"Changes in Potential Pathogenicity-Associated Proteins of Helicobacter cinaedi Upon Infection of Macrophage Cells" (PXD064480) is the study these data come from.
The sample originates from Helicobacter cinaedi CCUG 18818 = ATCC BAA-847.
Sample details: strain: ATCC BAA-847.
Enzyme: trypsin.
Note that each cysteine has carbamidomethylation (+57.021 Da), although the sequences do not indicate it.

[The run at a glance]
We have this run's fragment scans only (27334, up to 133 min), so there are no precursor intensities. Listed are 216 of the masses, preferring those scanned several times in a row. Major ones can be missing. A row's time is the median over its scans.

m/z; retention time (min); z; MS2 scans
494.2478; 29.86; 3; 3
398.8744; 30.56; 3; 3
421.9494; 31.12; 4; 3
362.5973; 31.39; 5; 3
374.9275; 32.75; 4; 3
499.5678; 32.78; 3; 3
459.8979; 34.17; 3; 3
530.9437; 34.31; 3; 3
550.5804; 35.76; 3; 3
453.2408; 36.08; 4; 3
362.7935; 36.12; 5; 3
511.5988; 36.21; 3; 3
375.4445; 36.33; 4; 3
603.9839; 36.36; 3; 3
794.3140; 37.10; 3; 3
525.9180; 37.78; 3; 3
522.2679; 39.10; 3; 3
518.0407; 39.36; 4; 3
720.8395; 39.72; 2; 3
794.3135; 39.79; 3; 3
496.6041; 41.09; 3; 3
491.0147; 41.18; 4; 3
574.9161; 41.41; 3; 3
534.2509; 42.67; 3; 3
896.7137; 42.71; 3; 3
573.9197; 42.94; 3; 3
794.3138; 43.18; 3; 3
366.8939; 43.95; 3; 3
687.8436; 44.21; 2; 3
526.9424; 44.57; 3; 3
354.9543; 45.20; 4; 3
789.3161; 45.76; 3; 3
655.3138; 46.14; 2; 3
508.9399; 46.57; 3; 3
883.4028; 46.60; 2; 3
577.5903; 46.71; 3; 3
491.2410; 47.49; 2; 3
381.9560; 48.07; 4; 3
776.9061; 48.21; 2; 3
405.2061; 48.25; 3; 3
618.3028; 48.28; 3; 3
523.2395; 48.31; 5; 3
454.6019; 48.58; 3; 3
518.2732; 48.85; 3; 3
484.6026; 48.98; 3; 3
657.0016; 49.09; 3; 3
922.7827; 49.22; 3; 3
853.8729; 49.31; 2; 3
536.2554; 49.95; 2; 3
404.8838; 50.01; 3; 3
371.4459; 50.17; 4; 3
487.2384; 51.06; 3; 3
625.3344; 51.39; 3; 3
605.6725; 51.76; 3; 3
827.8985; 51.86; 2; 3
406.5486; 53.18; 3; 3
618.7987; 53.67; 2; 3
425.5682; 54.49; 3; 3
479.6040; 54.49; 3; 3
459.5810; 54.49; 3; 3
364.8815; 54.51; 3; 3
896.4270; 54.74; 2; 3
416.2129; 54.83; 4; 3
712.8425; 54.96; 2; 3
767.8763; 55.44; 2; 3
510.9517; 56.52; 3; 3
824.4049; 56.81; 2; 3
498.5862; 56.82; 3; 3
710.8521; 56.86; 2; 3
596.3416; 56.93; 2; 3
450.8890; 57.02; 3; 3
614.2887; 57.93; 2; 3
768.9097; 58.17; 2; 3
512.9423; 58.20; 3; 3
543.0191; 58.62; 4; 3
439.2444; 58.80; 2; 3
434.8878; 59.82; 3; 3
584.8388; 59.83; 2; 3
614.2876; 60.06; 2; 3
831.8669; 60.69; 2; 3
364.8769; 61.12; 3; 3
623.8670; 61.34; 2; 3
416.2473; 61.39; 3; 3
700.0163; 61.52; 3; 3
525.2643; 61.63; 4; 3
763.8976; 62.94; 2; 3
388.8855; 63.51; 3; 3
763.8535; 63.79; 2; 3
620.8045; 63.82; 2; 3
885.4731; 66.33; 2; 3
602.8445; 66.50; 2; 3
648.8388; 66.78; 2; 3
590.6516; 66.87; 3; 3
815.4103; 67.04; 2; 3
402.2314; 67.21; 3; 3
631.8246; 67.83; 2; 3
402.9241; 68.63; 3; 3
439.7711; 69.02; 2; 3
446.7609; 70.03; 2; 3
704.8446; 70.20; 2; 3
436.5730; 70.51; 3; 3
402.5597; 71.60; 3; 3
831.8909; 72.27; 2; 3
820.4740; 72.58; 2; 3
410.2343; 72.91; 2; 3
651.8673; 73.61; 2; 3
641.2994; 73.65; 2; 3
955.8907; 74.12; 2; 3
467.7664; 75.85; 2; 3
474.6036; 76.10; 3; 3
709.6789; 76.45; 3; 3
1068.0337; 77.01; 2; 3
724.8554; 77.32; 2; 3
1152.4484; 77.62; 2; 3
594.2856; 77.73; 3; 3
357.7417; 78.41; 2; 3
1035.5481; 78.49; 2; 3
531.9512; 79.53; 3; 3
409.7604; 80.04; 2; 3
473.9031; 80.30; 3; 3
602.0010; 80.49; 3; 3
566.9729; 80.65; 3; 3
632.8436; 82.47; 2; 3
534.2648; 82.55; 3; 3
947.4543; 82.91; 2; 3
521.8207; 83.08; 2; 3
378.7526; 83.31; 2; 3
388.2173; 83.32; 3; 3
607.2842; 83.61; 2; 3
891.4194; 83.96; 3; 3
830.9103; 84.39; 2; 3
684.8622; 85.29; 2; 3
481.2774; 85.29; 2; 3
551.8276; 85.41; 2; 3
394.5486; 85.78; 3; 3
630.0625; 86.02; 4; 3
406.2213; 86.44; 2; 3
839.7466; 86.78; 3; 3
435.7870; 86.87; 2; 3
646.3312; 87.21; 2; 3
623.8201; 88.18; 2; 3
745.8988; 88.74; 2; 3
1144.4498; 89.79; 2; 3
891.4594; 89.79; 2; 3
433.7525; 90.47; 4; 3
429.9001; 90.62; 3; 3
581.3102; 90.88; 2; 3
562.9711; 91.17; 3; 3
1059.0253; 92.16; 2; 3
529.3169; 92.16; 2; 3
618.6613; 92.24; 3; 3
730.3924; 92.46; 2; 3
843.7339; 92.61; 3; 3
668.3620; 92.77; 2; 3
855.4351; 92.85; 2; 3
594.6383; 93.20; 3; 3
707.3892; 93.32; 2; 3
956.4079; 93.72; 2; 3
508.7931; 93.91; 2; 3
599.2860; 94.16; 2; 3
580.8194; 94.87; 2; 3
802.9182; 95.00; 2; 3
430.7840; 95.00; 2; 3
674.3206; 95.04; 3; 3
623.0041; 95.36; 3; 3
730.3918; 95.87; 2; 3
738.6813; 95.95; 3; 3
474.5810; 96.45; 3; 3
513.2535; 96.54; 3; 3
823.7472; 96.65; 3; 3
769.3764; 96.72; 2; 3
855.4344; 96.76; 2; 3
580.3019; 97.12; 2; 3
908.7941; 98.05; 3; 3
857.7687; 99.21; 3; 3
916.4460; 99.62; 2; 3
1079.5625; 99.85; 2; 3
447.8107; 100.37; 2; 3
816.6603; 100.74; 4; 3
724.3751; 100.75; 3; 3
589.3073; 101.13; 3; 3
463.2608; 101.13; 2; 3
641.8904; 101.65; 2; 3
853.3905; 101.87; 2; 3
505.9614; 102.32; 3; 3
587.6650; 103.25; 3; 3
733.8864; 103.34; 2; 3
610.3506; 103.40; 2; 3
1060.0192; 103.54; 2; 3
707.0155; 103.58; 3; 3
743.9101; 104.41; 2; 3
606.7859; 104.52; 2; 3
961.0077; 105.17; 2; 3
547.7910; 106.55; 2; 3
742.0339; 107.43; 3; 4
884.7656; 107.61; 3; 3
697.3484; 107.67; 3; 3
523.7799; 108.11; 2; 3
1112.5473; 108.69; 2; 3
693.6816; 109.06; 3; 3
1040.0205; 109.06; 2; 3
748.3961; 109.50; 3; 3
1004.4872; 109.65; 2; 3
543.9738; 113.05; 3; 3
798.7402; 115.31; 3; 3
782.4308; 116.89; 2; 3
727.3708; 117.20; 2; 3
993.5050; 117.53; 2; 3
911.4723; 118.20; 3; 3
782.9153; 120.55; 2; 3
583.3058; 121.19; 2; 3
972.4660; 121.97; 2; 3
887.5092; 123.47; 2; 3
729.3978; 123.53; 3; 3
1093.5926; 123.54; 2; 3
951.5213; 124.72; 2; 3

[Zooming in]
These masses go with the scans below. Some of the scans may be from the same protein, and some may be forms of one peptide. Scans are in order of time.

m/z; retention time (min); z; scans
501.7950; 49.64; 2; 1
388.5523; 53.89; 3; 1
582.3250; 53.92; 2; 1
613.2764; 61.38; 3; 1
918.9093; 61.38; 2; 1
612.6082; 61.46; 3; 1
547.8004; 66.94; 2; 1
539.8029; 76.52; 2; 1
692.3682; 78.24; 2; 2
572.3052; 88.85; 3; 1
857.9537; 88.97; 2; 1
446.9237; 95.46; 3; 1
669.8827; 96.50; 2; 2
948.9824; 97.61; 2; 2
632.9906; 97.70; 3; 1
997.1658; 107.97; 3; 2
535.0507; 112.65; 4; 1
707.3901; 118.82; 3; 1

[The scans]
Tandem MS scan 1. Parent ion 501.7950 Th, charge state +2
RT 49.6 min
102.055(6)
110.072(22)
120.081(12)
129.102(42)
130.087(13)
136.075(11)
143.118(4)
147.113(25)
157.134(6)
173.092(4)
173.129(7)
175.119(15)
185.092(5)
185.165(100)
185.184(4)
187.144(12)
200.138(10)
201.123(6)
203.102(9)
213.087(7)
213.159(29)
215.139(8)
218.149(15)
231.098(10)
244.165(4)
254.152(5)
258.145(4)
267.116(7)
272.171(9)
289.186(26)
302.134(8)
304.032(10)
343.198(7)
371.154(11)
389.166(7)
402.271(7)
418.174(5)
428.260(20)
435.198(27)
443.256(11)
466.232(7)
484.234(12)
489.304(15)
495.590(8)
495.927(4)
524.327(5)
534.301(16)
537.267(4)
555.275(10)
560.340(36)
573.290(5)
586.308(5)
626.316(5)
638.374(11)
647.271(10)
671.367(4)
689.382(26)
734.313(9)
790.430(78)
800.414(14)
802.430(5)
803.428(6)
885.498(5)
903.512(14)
Putative peptide: VLTEASIAAK
Match probability: 0.99
Not ruled out: none
Fragment assignments: 102.06 imm(E); 129.10 y1-H2O+; 130.09 y1-NH3+; 147.11 y1+; 185.17 a2+; 187.14 LT-CO internal; 200.14 y2-H2O+; 201.12 y2-NH3+; 203.10 TE-CO internal; 213.09 TE-H2O internal; 213.16 b2+; 215.14 LT internal; 218.15 y2+; 231.10 TE internal; 289.19 y3+; 302.13 TEA internal; 343.20 ASIA internal; 389.17 TEAS internal; 402.27 y4+; 489.30 y5+; 560.34 y6+; 671.37 y7-H2O+; 689.38 y7+; 790.43 y8+; 885.50 y9-H2O+; 903.51 y9+

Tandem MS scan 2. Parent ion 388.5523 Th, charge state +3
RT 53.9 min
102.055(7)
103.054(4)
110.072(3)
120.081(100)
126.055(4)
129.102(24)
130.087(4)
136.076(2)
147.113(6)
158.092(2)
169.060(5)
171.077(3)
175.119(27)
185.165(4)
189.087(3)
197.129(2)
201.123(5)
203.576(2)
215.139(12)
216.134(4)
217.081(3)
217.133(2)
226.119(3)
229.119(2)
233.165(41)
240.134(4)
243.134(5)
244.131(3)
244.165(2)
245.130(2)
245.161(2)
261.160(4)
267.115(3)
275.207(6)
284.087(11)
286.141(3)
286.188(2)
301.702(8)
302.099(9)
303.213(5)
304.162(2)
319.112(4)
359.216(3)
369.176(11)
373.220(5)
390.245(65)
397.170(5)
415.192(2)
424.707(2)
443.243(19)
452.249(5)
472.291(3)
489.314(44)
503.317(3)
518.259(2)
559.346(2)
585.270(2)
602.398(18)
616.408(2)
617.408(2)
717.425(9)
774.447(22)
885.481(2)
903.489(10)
Putative peptide: FIEGDLVSKR
Match probability: 0.99
Not ruled out: none
Fragment assignments: 102.06 imm(E); 120.08 imm(F); 158.09 y1-NH3+; 175.12 y1+; 201.12 DL-CO internal; 215.14 IE-CO internal; 216.13 SK internal; 229.12 DL internal; 233.17 a2+; 243.13 IE internal; 245.16 y4++; 261.16 b2+; 284.09 EGD-H2O internal; 286.14 GDL internal; 286.19 y2-NH3+; 301.70 y5++; 302.10 EGD internal; 303.21 y2+; 359.22 y6++; 373.22 y3-NH3+; 390.25 y3+; 443.24 y8-H2O++; 452.25 y8++; 472.29 y4-NH3+; 489.31 y4+; 602.40 y5+; 717.43 y6+; 774.45 y7+; 885.48 y8-H2O+; 903.49 y8+

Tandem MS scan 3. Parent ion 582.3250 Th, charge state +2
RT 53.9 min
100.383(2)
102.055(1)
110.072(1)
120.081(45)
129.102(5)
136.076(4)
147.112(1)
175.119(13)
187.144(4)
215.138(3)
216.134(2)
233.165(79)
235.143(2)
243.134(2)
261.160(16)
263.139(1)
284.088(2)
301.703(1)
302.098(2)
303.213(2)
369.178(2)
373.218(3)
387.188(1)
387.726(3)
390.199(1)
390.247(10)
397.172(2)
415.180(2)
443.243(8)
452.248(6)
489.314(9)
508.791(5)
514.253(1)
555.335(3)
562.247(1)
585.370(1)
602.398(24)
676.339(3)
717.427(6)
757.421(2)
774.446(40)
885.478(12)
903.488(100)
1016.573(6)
The same neutral mass as scan 2, at another charge and at about the same time. Recurring here: scan 2's y3+, y4+, y5+, y5++, y6+, y7+, y8+ and y8++.
Putative peptide: FIEGDLVSKR
Match probability: 0.99
Not ruled out: none
Fragment assignments: 102.06 imm(E); 120.08 imm(F); 175.12 y1+; 215.14 IE-CO internal; 216.13 SK internal; 233.17 a2+; 243.13 IE internal; 261.16 b2+; 284.09 EGD-H2O internal; 301.70 y5++; 302.10 EGD internal; 303.21 y2+; 373.22 y3-NH3+; 387.73 y7++; 390.20 b3+; 390.25 y3+; 415.18 IEGD internal; 443.24 y8-H2O++; 452.25 y8++; 489.31 y4+; 508.79 y9++; 562.25 b5+; 585.37 y5-NH3+; 602.40 y5+; 717.43 y6+; 757.42 y7-NH3+; 774.45 y7+; 885.48 y8-H2O+; 903.49 y8+; 1016.57 y9+

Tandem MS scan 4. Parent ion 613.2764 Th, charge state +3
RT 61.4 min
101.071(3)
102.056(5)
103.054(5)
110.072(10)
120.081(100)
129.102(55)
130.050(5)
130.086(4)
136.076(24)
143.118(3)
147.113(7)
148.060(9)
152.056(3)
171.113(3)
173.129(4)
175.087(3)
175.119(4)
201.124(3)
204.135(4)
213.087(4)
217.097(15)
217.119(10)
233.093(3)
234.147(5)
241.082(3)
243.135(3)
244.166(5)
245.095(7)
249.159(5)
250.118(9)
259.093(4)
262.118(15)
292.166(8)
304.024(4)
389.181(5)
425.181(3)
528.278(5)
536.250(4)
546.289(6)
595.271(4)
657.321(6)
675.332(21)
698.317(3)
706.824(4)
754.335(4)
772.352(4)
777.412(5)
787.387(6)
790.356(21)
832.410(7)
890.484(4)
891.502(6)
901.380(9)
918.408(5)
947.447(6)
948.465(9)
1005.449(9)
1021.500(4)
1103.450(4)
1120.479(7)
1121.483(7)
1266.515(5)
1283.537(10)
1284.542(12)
Putative peptide: FNYKYDSQDERLEE picked at isotope +2
Match probability: 0.99
Not ruled out: none
Fragment assignments: 101.07 imm(Q); 102.06 imm(E); 120.08 imm(F); 130.05 y1-H2O+; 136.08 imm(Y); 148.06 y1+; 243.14 LE internal; 245.10 b2-NH3+; 259.09 y2-H2O+; 262.12 b2+; 292.17 YK internal; 425.18 b3+; 528.28 y4-H2O+; 536.25 b4-NH3+; 546.29 y4+; 657.32 y5-H2O+; 675.33 y5+; 772.35 y6-H2O+; 790.36 y6+; 901.38 b7-NH3+; 918.41 b7+; 1005.45 y8+; 1103.45 y9-NH3+; 1120.48 y9+; 1121.48 y9+ isotope; 1266.52 y10-NH3+; 1283.54 y10+; 1284.54 y10+ isotope

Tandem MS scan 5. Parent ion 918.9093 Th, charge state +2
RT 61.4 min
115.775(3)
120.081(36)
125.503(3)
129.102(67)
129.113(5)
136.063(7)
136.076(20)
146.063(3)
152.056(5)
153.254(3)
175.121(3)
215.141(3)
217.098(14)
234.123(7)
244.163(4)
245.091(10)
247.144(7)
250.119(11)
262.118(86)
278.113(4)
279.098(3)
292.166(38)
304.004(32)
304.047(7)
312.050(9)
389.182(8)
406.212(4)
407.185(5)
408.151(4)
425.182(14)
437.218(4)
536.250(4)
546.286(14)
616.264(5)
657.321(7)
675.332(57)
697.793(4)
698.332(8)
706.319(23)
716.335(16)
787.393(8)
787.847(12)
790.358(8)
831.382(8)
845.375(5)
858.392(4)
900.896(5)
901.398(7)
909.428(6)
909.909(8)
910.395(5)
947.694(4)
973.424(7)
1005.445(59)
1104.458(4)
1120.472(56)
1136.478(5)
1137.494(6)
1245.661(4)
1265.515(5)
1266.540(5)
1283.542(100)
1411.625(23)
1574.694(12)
Putative peptide: FNYKYDSQDERLEE picked at isotope +1
Match probability: 0.99
Not ruled out: none
Fragment assignments: 120.08 imm(F); 129.11 imm(R); 136.08 imm(Y); 234.12 a2+; 245.09 b2-NH3+; 250.12 NY-CO internal; 262.12 b2+; 278.11 NY internal; 279.10 YD internal; 292.17 YK internal; 408.15 b3-NH3+; 425.18 b3+; 536.25 b4-NH3+; 546.29 y4+; 657.32 y5-H2O+; 675.33 y5+; 698.33 b5-H2O+; 706.32 y11++; 716.34 b5+; 787.85 y12++; 790.36 y6+; 901.40 y7-NH3+; 1005.45 y8+; 1120.47 y9+; 1265.52 y10-H2O+; 1283.54 y10+; 1411.63 y11+; 1574.69 y12+

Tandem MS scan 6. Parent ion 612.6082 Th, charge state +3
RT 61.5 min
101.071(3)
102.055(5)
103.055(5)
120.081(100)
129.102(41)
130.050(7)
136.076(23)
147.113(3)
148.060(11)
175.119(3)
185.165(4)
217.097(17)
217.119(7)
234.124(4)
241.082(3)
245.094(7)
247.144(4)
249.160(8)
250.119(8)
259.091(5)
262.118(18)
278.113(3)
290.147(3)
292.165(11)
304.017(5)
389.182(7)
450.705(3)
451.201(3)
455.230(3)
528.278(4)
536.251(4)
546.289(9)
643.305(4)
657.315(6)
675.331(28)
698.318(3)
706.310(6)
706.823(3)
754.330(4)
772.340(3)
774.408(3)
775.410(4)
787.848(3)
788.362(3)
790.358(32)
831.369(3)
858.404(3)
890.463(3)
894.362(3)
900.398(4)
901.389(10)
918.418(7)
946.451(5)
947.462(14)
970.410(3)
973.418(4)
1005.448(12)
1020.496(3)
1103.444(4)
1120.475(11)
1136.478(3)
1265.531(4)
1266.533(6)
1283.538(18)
Putative peptide: FNYKYDSQDERLEE
Match probability: 0.99
Not ruled out: none
Fragment assignments: 101.07 imm(Q); 102.06 imm(E); 120.08 imm(F); 130.05 y1-H2O+; 136.08 imm(Y); 148.06 y1+; 234.12 a2+; 245.09 b2-NH3+; 250.12 NY-CO internal; 259.09 y2-H2O+; 262.12 b2+; 278.11 NY internal; 292.17 YK internal; 451.20 y7-NH3++; 455.23 YKY internal; 528.28 y4-H2O+; 536.25 b4-NH3+; 546.29 y4+; 657.32 y5-H2O+; 675.33 y5+; 772.34 y6-H2O+; 787.85 y12++; 790.36 y6+; 831.37 b6+; 918.42 y7+; 1005.45 y8+; 1103.44 y9-NH3+; 1120.48 y9+; 1265.53 y10-H2O+; 1283.54 y10+

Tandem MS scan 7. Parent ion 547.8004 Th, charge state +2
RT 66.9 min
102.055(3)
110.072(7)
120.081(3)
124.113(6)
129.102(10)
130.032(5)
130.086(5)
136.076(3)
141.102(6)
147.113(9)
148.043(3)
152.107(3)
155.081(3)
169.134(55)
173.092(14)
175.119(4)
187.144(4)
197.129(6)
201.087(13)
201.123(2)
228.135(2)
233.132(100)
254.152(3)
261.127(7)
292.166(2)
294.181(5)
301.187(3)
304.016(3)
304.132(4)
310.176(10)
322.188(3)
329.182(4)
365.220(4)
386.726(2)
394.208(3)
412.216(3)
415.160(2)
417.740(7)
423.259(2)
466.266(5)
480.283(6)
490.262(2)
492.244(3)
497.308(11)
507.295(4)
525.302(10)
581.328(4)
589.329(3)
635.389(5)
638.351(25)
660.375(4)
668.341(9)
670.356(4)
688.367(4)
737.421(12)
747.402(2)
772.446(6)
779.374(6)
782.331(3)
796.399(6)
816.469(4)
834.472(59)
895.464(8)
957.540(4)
Putative peptide: M(+15.99)IPVGTGLYK
Match probability: 0.99
Not ruled out: none
Fragment assignments: 129.10 y1-H2O+; 130.09 y1-NH3+; 136.08 imm(Y); 147.11 y1+; 197.13 b2-CH4SO+; 233.13 a2+; 254.15 PVG internal; 261.13 b2+; 292.17 y2-H2O+; 294.18 b3-CH4SO+; 310.18 y2+; 329.18 GTGL internal; 412.22 PVGTG internal; 417.74 y8++; 423.26 y3+; 480.28 y4+; 525.30 PVGTGL internal; 581.33 y5+; 638.35 y6+; 737.42 y7+; 816.47 y8-H2O+; 834.47 y8+

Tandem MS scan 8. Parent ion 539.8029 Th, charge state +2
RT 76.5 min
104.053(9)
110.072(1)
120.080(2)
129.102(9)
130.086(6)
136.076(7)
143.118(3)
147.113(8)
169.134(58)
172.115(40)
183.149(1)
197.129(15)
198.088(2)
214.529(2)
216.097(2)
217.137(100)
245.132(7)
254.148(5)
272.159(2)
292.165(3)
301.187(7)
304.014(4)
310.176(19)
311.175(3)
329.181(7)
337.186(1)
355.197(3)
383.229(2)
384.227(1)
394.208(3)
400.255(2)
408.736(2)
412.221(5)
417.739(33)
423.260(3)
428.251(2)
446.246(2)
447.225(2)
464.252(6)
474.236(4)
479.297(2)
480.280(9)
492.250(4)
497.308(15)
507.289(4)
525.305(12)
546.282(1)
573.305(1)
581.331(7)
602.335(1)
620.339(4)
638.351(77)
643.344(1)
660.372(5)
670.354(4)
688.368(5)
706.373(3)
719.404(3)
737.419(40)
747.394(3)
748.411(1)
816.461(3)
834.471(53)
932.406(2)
Compared with scan 7, the neutral mass is about 15.99 Da lighter. Recurring here: that scan's y2+, y3+, y4+, y5+, y6+, y7+, y8+ and y8++. Moved by the same mass: that scan's b2+ to 245.13.
Putative peptide: MIPVGTGLYK
Match probability: 0.99
Not ruled out: none
Fragment assignments: 104.05 imm(M); 129.10 y1-H2O+; 130.09 y1-NH3+; 136.08 imm(Y); 147.11 y1+; 169.13 PV-CO internal; 197.13 PV internal; 198.09 GTG-H2O internal; 216.10 GTG internal; 217.14 a2+; 245.13 b2+; 254.15 PVG internal; 272.16 TGL internal; 292.17 y2-H2O+; 310.18 y2+; 329.18 GTGL internal; 355.20 PVGT internal; 408.74 y8-H2O++; 412.22 PVGTG internal; 417.74 y8++; 423.26 y3+; 480.28 y4+; 525.31 PVGTGL internal; 581.33 y5+; 620.34 y6-H2O+; 638.35 y6+; 719.40 y7-H2O+; 737.42 y7+; 816.46 y8-H2O+; 834.47 y8+

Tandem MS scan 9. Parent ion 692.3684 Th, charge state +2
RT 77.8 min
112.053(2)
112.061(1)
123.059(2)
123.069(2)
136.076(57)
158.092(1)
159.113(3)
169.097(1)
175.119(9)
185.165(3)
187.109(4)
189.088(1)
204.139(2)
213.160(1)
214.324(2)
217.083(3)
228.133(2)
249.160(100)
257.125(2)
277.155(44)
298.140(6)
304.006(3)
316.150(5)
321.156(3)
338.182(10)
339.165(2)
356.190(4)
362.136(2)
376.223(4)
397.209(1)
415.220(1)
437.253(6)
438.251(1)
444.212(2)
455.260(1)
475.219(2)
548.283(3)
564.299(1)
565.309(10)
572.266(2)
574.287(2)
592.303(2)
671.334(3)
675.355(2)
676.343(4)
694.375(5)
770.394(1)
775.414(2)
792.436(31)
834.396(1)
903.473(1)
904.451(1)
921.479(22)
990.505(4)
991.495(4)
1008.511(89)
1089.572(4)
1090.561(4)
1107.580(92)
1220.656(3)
Putative peptide: YIVSEVQQVYR
Match probability: 0.99
Not ruled out: none
Fragment assignments: 136.08 imm(Y); 158.09 y1-NH3+; 159.11 VS-CO internal; 169.10 VS-H2O internal; 175.12 y1+; 185.17 IV-CO internal; 187.11 VS internal; 189.09 SE-CO internal; 213.16 IV internal; 217.08 SE internal; 228.13 VQ internal; 249.16 a2+; 257.13 QQ internal; 277.16 b2+; 298.14 VSE-H2O internal; 316.15 VSE internal; 321.16 y2-NH3+; 338.18 y2+; 356.19 VQQ internal; 376.22 b3+; 415.22 VSEV internal; 437.25 y3+; 444.21 SEVQ internal; 455.26 VQQV internal; 548.28 y4-NH3+; 564.30 a5+; 565.31 y4+; 574.29 b5-H2O+; 592.30 b5+; 676.34 y5-NH3+; 775.41 y6-NH3+; 792.44 y6+; 903.47 y7-H2O+; 904.45 y7-NH3+; 921.48 y7+; 990.51 y8-H2O+; 1008.51 y8+; 1089.57 y9-H2O+; 1090.56 y9-NH3+; 1107.58 y9+; 1220.66 y10+

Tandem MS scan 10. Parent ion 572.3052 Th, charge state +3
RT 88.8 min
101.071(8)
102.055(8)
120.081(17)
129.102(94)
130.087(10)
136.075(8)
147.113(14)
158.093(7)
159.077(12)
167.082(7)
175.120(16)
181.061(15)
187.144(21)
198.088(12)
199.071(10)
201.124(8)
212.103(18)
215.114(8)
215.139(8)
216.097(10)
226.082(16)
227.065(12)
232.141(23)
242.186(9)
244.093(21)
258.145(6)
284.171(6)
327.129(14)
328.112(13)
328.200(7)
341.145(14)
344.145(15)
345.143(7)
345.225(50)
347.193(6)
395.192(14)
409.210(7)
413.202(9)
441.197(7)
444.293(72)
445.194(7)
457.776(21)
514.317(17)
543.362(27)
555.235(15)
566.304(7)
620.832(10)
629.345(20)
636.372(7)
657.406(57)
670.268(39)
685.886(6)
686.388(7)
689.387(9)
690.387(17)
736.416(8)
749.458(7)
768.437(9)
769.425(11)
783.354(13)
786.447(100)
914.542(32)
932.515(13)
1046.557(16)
Putative peptide: QDTLDDLKENVVLGR
Match probability: 0.99
Not ruled out: none
Fragment assignments: 101.07 a1+; 102.06 imm(E); 158.09 y1-NH3+; 175.12 y1+; 187.14 TL-CO internal; 215.11 y2-NH3+; 215.14 TL internal; 216.10 a2+; 226.08 b2-H2O+; 227.07 b2-NH3+; 232.14 y2+; 242.19 LK internal; 244.09 b2+; 258.15 KE internal; 327.13 b3-H2O+; 328.11 b3-NH3+; 328.20 y3-NH3+; 344.15 LDD internal; 345.14 b3+; 345.23 y3+; 441.20 b4-NH3+; 444.29 y4+; 445.19 DTLD internal; 457.78 y8++; 514.32 y9++; 543.36 y5+; 566.30 prec-H2O+++; 620.83 y11-NH3++; 629.35 y11++; 657.41 y6+; 670.27 b6-H2O+; 685.89 y12++; 686.39 y12++ isotope; 736.42 y13++; 768.44 y7-H2O+; 769.43 y7-NH3+; 783.35 b7-H2O+; 786.45 y7+; 914.54 y8+

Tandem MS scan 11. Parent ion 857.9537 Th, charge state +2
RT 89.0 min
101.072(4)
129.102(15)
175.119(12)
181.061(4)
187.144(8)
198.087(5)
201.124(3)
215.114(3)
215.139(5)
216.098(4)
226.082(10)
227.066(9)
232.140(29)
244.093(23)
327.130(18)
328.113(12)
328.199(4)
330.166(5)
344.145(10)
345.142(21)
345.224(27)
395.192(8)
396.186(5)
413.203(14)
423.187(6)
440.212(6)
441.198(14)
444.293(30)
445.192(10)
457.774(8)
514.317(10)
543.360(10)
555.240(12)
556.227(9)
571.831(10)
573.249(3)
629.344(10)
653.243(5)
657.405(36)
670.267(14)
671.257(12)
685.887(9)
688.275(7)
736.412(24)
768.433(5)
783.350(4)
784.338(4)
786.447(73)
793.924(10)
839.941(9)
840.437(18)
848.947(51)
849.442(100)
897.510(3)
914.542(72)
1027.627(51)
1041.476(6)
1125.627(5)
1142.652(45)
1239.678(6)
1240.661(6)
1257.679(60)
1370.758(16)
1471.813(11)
Same neutral mass as scan 10, in a different charge state and at about the same time. Recurring here: that scan's y6+, y7+, y8+, y8++, y9++, y11++, y12++ and y13++.
Putative peptide: QDTLDDLKENVVLGR
Match probability: 0.99
Not ruled out: none
Fragment assignments: 101.07 a1+; 175.12 y1+; 187.14 TL-CO internal; 215.11 y2-NH3+; 215.14 TL internal; 216.10 a2+; 226.08 b2-H2O+; 227.07 b2-NH3+; 232.14 y2+; 244.09 b2+; 327.13 b3-H2O+; 328.11 b3-NH3+; 328.20 y3-NH3+; 330.17 DTL internal; 344.15 LDD internal; 345.14 b3+; 345.22 y3+; 440.21 b4-H2O+; 441.20 b4-NH3+; 444.29 y4+; 445.19 DTLD internal; 457.77 y8++; 514.32 y9++; 543.36 y5+; 555.24 b5-H2O+; 556.23 b5-NH3+; 571.83 y10++; 573.25 b5+; 629.34 y11++; 657.41 y6+; 670.27 b6-H2O+; 671.26 b6-NH3+; 685.89 y12++; 688.28 b6+; 736.41 y13++; 768.43 y7-H2O+; 783.35 b7-H2O+; 784.34 b7-NH3+; 786.45 y7+; 793.92 y14++; 848.95 prec-H2O++; 849.44 prec-NH3++; 897.51 y8-NH3+; 914.54 y8+; 1027.63 y9+; 1041.48 b9-NH3+; 1125.63 y10-NH3+; 1142.65 y10+; 1239.68 y11-H2O+; 1240.66 y11-NH3+; 1257.68 y11+; 1370.76 y12+; 1471.81 y13+

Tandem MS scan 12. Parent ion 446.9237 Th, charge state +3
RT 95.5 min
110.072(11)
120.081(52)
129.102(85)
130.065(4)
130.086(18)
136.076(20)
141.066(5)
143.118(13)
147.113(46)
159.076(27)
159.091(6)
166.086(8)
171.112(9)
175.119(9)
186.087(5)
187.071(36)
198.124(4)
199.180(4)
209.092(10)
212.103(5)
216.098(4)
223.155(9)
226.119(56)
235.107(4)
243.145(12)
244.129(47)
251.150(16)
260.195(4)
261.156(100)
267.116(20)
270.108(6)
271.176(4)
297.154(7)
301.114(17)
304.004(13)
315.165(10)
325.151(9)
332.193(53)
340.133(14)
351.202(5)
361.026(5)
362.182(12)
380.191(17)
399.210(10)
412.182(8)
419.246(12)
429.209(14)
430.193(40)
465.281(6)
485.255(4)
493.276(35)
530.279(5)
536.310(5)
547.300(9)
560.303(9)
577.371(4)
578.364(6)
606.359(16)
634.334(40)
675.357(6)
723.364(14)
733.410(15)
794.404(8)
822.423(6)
Putative peptide: HIEIIVSQMLR
Match probability: 0.99
Not ruled out: none
Fragment assignments: 110.07 imm(H); 175.12 y1+; 223.16 a2+; 251.15 b2+; 271.18 y2-NH3+; 362.18 b3-H2O+; 380.19 b3+; 419.25 y3+; 465.28 a4+; 493.28 b4+; 530.28 y4-NH3+; 547.30 y4+; 578.36 a5+; 606.36 b5+; 634.33 y5+; 733.41 y6+

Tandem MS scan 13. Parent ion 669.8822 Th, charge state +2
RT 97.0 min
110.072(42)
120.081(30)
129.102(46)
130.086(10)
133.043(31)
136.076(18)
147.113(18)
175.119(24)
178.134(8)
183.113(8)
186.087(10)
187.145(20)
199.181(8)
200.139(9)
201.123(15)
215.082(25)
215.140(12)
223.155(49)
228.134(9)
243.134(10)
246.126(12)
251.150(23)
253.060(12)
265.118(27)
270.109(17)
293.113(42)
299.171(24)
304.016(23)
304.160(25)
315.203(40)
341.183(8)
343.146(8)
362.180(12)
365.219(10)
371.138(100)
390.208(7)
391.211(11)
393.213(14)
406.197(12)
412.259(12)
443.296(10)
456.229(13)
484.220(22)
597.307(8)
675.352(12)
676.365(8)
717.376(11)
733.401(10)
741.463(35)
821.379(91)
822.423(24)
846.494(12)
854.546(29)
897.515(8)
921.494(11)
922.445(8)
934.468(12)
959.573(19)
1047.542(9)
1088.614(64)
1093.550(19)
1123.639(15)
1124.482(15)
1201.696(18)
Same neutral mass as scan 12, in a different charge state. The peaks in common include scan 12's b2+, y1+ and y6+.
Putative peptide: HIEIIVSQMLR
Match probability: 0.99
Not ruled out: none
Fragment assignments: 110.07 imm(H); 175.12 y1+; 223.16 a2+; 251.15 b2+; 362.18 b3-H2O+; 733.40 y6+; 846.49 y7+; 959.57 y8+; 1088.61 y9+; 1201.70 y10+

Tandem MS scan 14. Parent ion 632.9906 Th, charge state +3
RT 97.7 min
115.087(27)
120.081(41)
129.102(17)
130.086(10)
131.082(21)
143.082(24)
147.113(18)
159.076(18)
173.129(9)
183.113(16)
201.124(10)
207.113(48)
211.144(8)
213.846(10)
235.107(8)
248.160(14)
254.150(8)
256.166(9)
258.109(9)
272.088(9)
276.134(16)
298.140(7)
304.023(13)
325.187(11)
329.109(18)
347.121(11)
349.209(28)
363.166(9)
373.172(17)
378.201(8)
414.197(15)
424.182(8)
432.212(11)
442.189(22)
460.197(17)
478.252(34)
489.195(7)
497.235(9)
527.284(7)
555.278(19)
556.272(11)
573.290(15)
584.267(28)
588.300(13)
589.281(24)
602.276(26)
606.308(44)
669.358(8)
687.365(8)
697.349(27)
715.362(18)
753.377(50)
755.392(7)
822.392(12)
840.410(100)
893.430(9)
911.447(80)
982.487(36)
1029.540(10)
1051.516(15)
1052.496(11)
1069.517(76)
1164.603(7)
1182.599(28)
Putative peptide: AAIGSDSIISAASFQETTK
Match probability: 0.99
Not ruled out: none
Fragment assignments: 115.09 a2+; 120.08 imm(F); 129.10 y1-H2O+; 130.09 y1-NH3+; 131.08 SA-CO internal; 143.08 b2+; 147.11 y1+; 159.08 SA internal; 173.13 SI-CO internal; 183.11 SI-H2O internal; 201.12 SI internal; 207.11 SF-CO internal; 235.11 SF internal; 248.16 y2+; 256.17 b3+; 258.11 QE internal; 276.13 FQ internal; 347.12 GSDS internal; 349.21 y3+; 363.17 SFQ internal; 373.17 IGSD internal; 478.25 y4+; 497.24 b6-H2O+; 584.27 b7-H2O+; 588.30 y5-H2O+; 589.28 y5-NH3+; 602.28 b7+; 606.31 y5+; 687.37 a8+; 697.35 b8-H2O+; 715.36 b8+; 753.38 y6+; 822.39 y7-H2O+; 840.41 y7+; 893.43 y8-H2O+; 911.45 y8+; 982.49 y9+; 1051.52 y10-H2O+; 1052.50 y10-NH3+; 1069.52 y10+; 1182.60 y11+

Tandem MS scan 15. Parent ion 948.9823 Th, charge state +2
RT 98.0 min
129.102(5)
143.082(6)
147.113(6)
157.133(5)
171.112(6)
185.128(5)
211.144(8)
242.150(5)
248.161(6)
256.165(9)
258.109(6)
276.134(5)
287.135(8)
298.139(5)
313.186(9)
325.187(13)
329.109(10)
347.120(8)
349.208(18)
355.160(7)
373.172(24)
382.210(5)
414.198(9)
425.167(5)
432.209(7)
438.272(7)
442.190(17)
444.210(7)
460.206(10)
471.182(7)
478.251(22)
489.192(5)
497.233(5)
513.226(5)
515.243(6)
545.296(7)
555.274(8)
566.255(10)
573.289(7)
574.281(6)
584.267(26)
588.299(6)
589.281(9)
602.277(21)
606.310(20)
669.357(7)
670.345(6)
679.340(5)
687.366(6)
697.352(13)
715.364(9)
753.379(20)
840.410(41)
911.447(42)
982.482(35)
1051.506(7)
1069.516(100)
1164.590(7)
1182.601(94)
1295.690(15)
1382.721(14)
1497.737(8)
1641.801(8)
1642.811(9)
Same neutral mass as scan 14, in a different charge state and at about the same time. Shared peaks include scan 14's y4+, y5+, y6+, y7+, y8+, y9+, y10+ and y11+.
Putative peptide: AAIGSDSIISAASFQETTK
Match probability: 0.99
Not ruled out: none
Fragment assignments: 129.10 y1-H2O+; 143.08 b2+; 147.11 y1+; 157.13 AI-CO internal; 171.11 IG internal; 185.13 AI internal; 242.15 AIG internal; 248.16 y2+; 256.17 b3+; 258.11 QE internal; 276.13 FQ internal; 313.19 b4+; 347.12 GSDS internal; 349.21 y3+; 373.17 IGSD internal; 382.21 b5-H2O+; 460.21 QETT internal; 478.25 y4+; 497.23 b6-H2O+; 515.24 b6+; 574.28 a7+; 584.27 b7-H2O+; 588.30 y5-H2O+; 589.28 y5-NH3+; 602.28 b7+; 606.31 y5+; 687.37 a8+; 697.35 b8-H2O+; 715.36 b8+; 753.38 y6+; 840.41 y7+; 911.45 y8+; 982.48 y9+; 1051.51 y10-H2O+; 1069.52 y10+; 1164.59 y11-H2O+; 1182.60 y11+; 1295.69 y12+; 1382.72 y13+; 1497.74 y14+; 1641.80 y16+; 1642.81 y16+ isotope

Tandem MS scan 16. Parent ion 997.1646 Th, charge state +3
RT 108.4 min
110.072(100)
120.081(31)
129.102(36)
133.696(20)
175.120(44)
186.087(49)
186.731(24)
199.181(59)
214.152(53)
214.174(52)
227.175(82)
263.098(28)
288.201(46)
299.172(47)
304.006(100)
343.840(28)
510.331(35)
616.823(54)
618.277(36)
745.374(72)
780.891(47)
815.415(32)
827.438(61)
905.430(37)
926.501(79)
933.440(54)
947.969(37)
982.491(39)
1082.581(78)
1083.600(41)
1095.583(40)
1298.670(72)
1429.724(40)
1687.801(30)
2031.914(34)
Putative peptide: ILVHENEFIHAGEAMTDGVVSSHDILR
Match probability: 0.90
Not ruled out: none
Fragment assignments: 110.07 imm(H); 120.08 imm(F); 175.12 y1+; 199.18 a2+; 227.18 b2+; 288.20 y2+; 616.82 b10++; 745.37 b13++; 780.89 b14++; 827.44 y7+; 926.50 y8+; 947.97 y18++; 982.49 b8+; 1082.58 y10+; 1095.58 b9+; 1298.67 y12+; 1429.72 y13+

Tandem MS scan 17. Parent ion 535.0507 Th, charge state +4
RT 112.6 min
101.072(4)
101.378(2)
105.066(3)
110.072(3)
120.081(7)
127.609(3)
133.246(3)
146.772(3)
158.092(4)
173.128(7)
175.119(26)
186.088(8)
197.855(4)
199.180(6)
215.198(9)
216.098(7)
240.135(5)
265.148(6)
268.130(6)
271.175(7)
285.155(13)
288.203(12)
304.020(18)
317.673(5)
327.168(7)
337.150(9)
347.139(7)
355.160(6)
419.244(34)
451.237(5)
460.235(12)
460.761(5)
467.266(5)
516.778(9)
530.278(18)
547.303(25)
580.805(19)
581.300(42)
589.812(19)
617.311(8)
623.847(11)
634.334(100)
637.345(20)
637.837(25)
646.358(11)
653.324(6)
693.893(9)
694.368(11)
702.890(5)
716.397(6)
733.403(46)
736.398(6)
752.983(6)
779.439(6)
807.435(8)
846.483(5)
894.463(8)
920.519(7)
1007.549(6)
Compared with scan 13, this peptide measures about 798.42 Da heavier. The peaks in common include scan 13's y1+, y6+ and y7+.
Putative peptide: QGVSIADKHIEIIVSQMLR
Match probability: 0.99
Not ruled out: none
Fragment assignments: 101.07 a1+; 110.07 imm(H); 158.09 a2+; 175.12 y1+; 186.09 b2+; 216.10 SQ internal; 268.13 b3-NH3+; 271.18 y2-NH3+; 285.16 b3+; 288.20 y2+; 317.67 y5++; 347.14 SQM internal; 355.16 b4-NH3+; 419.24 y3+; 460.24 b9-NH3++; 467.27 b5-H2O+; 516.78 b10-NH3++; 530.28 y4-NH3+; 547.30 y4+; 580.81 b11-H2O++; 581.30 b11-NH3++; 589.81 b11++; 617.31 y5-NH3+; 634.33 y5+; 637.35 b12-H2O++; 637.84 b12-NH3++; 646.36 b12++; 653.32 b7-H2O+; 693.89 b13-H2O++; 702.89 b13++; 733.40 y6+; 846.48 y7+

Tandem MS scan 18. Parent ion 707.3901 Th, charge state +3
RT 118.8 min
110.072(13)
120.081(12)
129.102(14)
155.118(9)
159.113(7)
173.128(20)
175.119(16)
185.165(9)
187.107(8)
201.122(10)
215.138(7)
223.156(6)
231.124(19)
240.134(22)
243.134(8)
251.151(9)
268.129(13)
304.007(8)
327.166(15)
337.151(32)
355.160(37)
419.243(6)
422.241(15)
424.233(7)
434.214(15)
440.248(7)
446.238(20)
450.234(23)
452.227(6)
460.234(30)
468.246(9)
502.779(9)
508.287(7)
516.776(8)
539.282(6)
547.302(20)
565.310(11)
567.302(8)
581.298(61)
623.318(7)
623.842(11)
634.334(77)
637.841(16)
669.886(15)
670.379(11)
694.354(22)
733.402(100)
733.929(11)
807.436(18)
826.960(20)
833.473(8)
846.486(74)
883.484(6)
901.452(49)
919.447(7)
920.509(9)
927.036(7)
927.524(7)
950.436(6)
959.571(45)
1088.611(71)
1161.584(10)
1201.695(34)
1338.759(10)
Compared with scan 17, this peptide measures about 17.03 Da lighter. Shared peaks include that scan's y1+, y3+, y4+, y5+, y6+ and y7+. Moved by the same mass, divided by the ion's charge: that scan's b3+ to 268.13, b11++ to 581.30, b12++ to 637.84.
Putative peptide: (-17.03)-QGVSIADKHIEIIVSQMLR
Match probability: 0.99
Not ruled out: none
Fragment assignments: 110.07 imm(H); 159.11 VS-CO internal; 173.13 SI-CO internal; 175.12 y1+; 187.11 VS internal; 201.12 SI internal; 215.14 IE-CO internal; 223.16 HI-CO internal; 240.13 a3+; 243.13 IE internal; 251.15 HI internal; 268.13 b3+; 327.17 a4+; 337.15 b4-H2O+; 355.16 b4+; 419.24 y3+; 440.25 a5+; 450.23 b5-H2O+; 452.23 ADKH internal; 460.23 b9++; 468.25 b5+; 508.29 KHIE internal; 516.78 b10++; 539.28 b6+; 547.30 y4+; 581.30 b11++; 634.33 y5+; 637.84 b12++; 669.89 y11++; 670.38 y18+++; 733.40 y6+; 733.93 y12++; 826.96 y14++; 846.49 y7+; 901.45 b9-H2O+; 959.57 y8+; 1088.61 y9+; 1161.58 b11+; 1201.70 y10+; 1338.76 y11+

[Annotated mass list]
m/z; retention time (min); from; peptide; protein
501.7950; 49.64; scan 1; VLTEASIAAK; rpoB
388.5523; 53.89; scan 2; FIEGDLVSKR; rpoB
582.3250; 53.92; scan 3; FIEGDLVSKR; rpoB
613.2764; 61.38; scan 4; FNYKYDSQDERLEE picked at isotope +2; rpoB
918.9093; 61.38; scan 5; FNYKYDSQDERLEE picked at isotope +1; rpoB
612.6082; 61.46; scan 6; FNYKYDSQDERLEE; rpoB
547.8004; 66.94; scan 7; M(+15.99)IPVGTGLYK; rpoB
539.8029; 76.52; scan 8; MIPVGTGLYK; rpoB
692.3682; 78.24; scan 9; YIVSEVQQVYR; rpoB
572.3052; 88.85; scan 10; QDTLDDLKENVVLGR; rpoB
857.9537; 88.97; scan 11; QDTLDDLKENVVLGR; rpoB
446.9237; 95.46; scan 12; HIEIIVSQMLR; rpoB
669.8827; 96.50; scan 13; HIEIIVSQMLR; rpoB
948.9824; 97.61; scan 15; AAIGSDSIISAASFQETTK; rpoB
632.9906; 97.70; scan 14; AAIGSDSIISAASFQETTK; rpoB
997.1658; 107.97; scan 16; ILVHENEFIHAGEAMTDGVVSSHDILR; rpoB
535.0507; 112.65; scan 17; QGVSIADKHIEIIVSQMLR; rpoB
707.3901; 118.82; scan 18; (-17.03)-QGVSIADKHIEIIVSQMLR; rpoB

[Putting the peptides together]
- Scans 1, 2, 3, 4, 5, 6, 7, 8, 9, 10, 11, 12, 13, 14, 15, 16, 17 and 18: 10 peptides of Multifunctional fusion protein (rpoB, A0ABN0B7Z4). These scans cover residues 2705-2731, 2741-2751, 2753-2771, 2783-2792, 2821-2874 and 2878-2891 of its 2891 residues.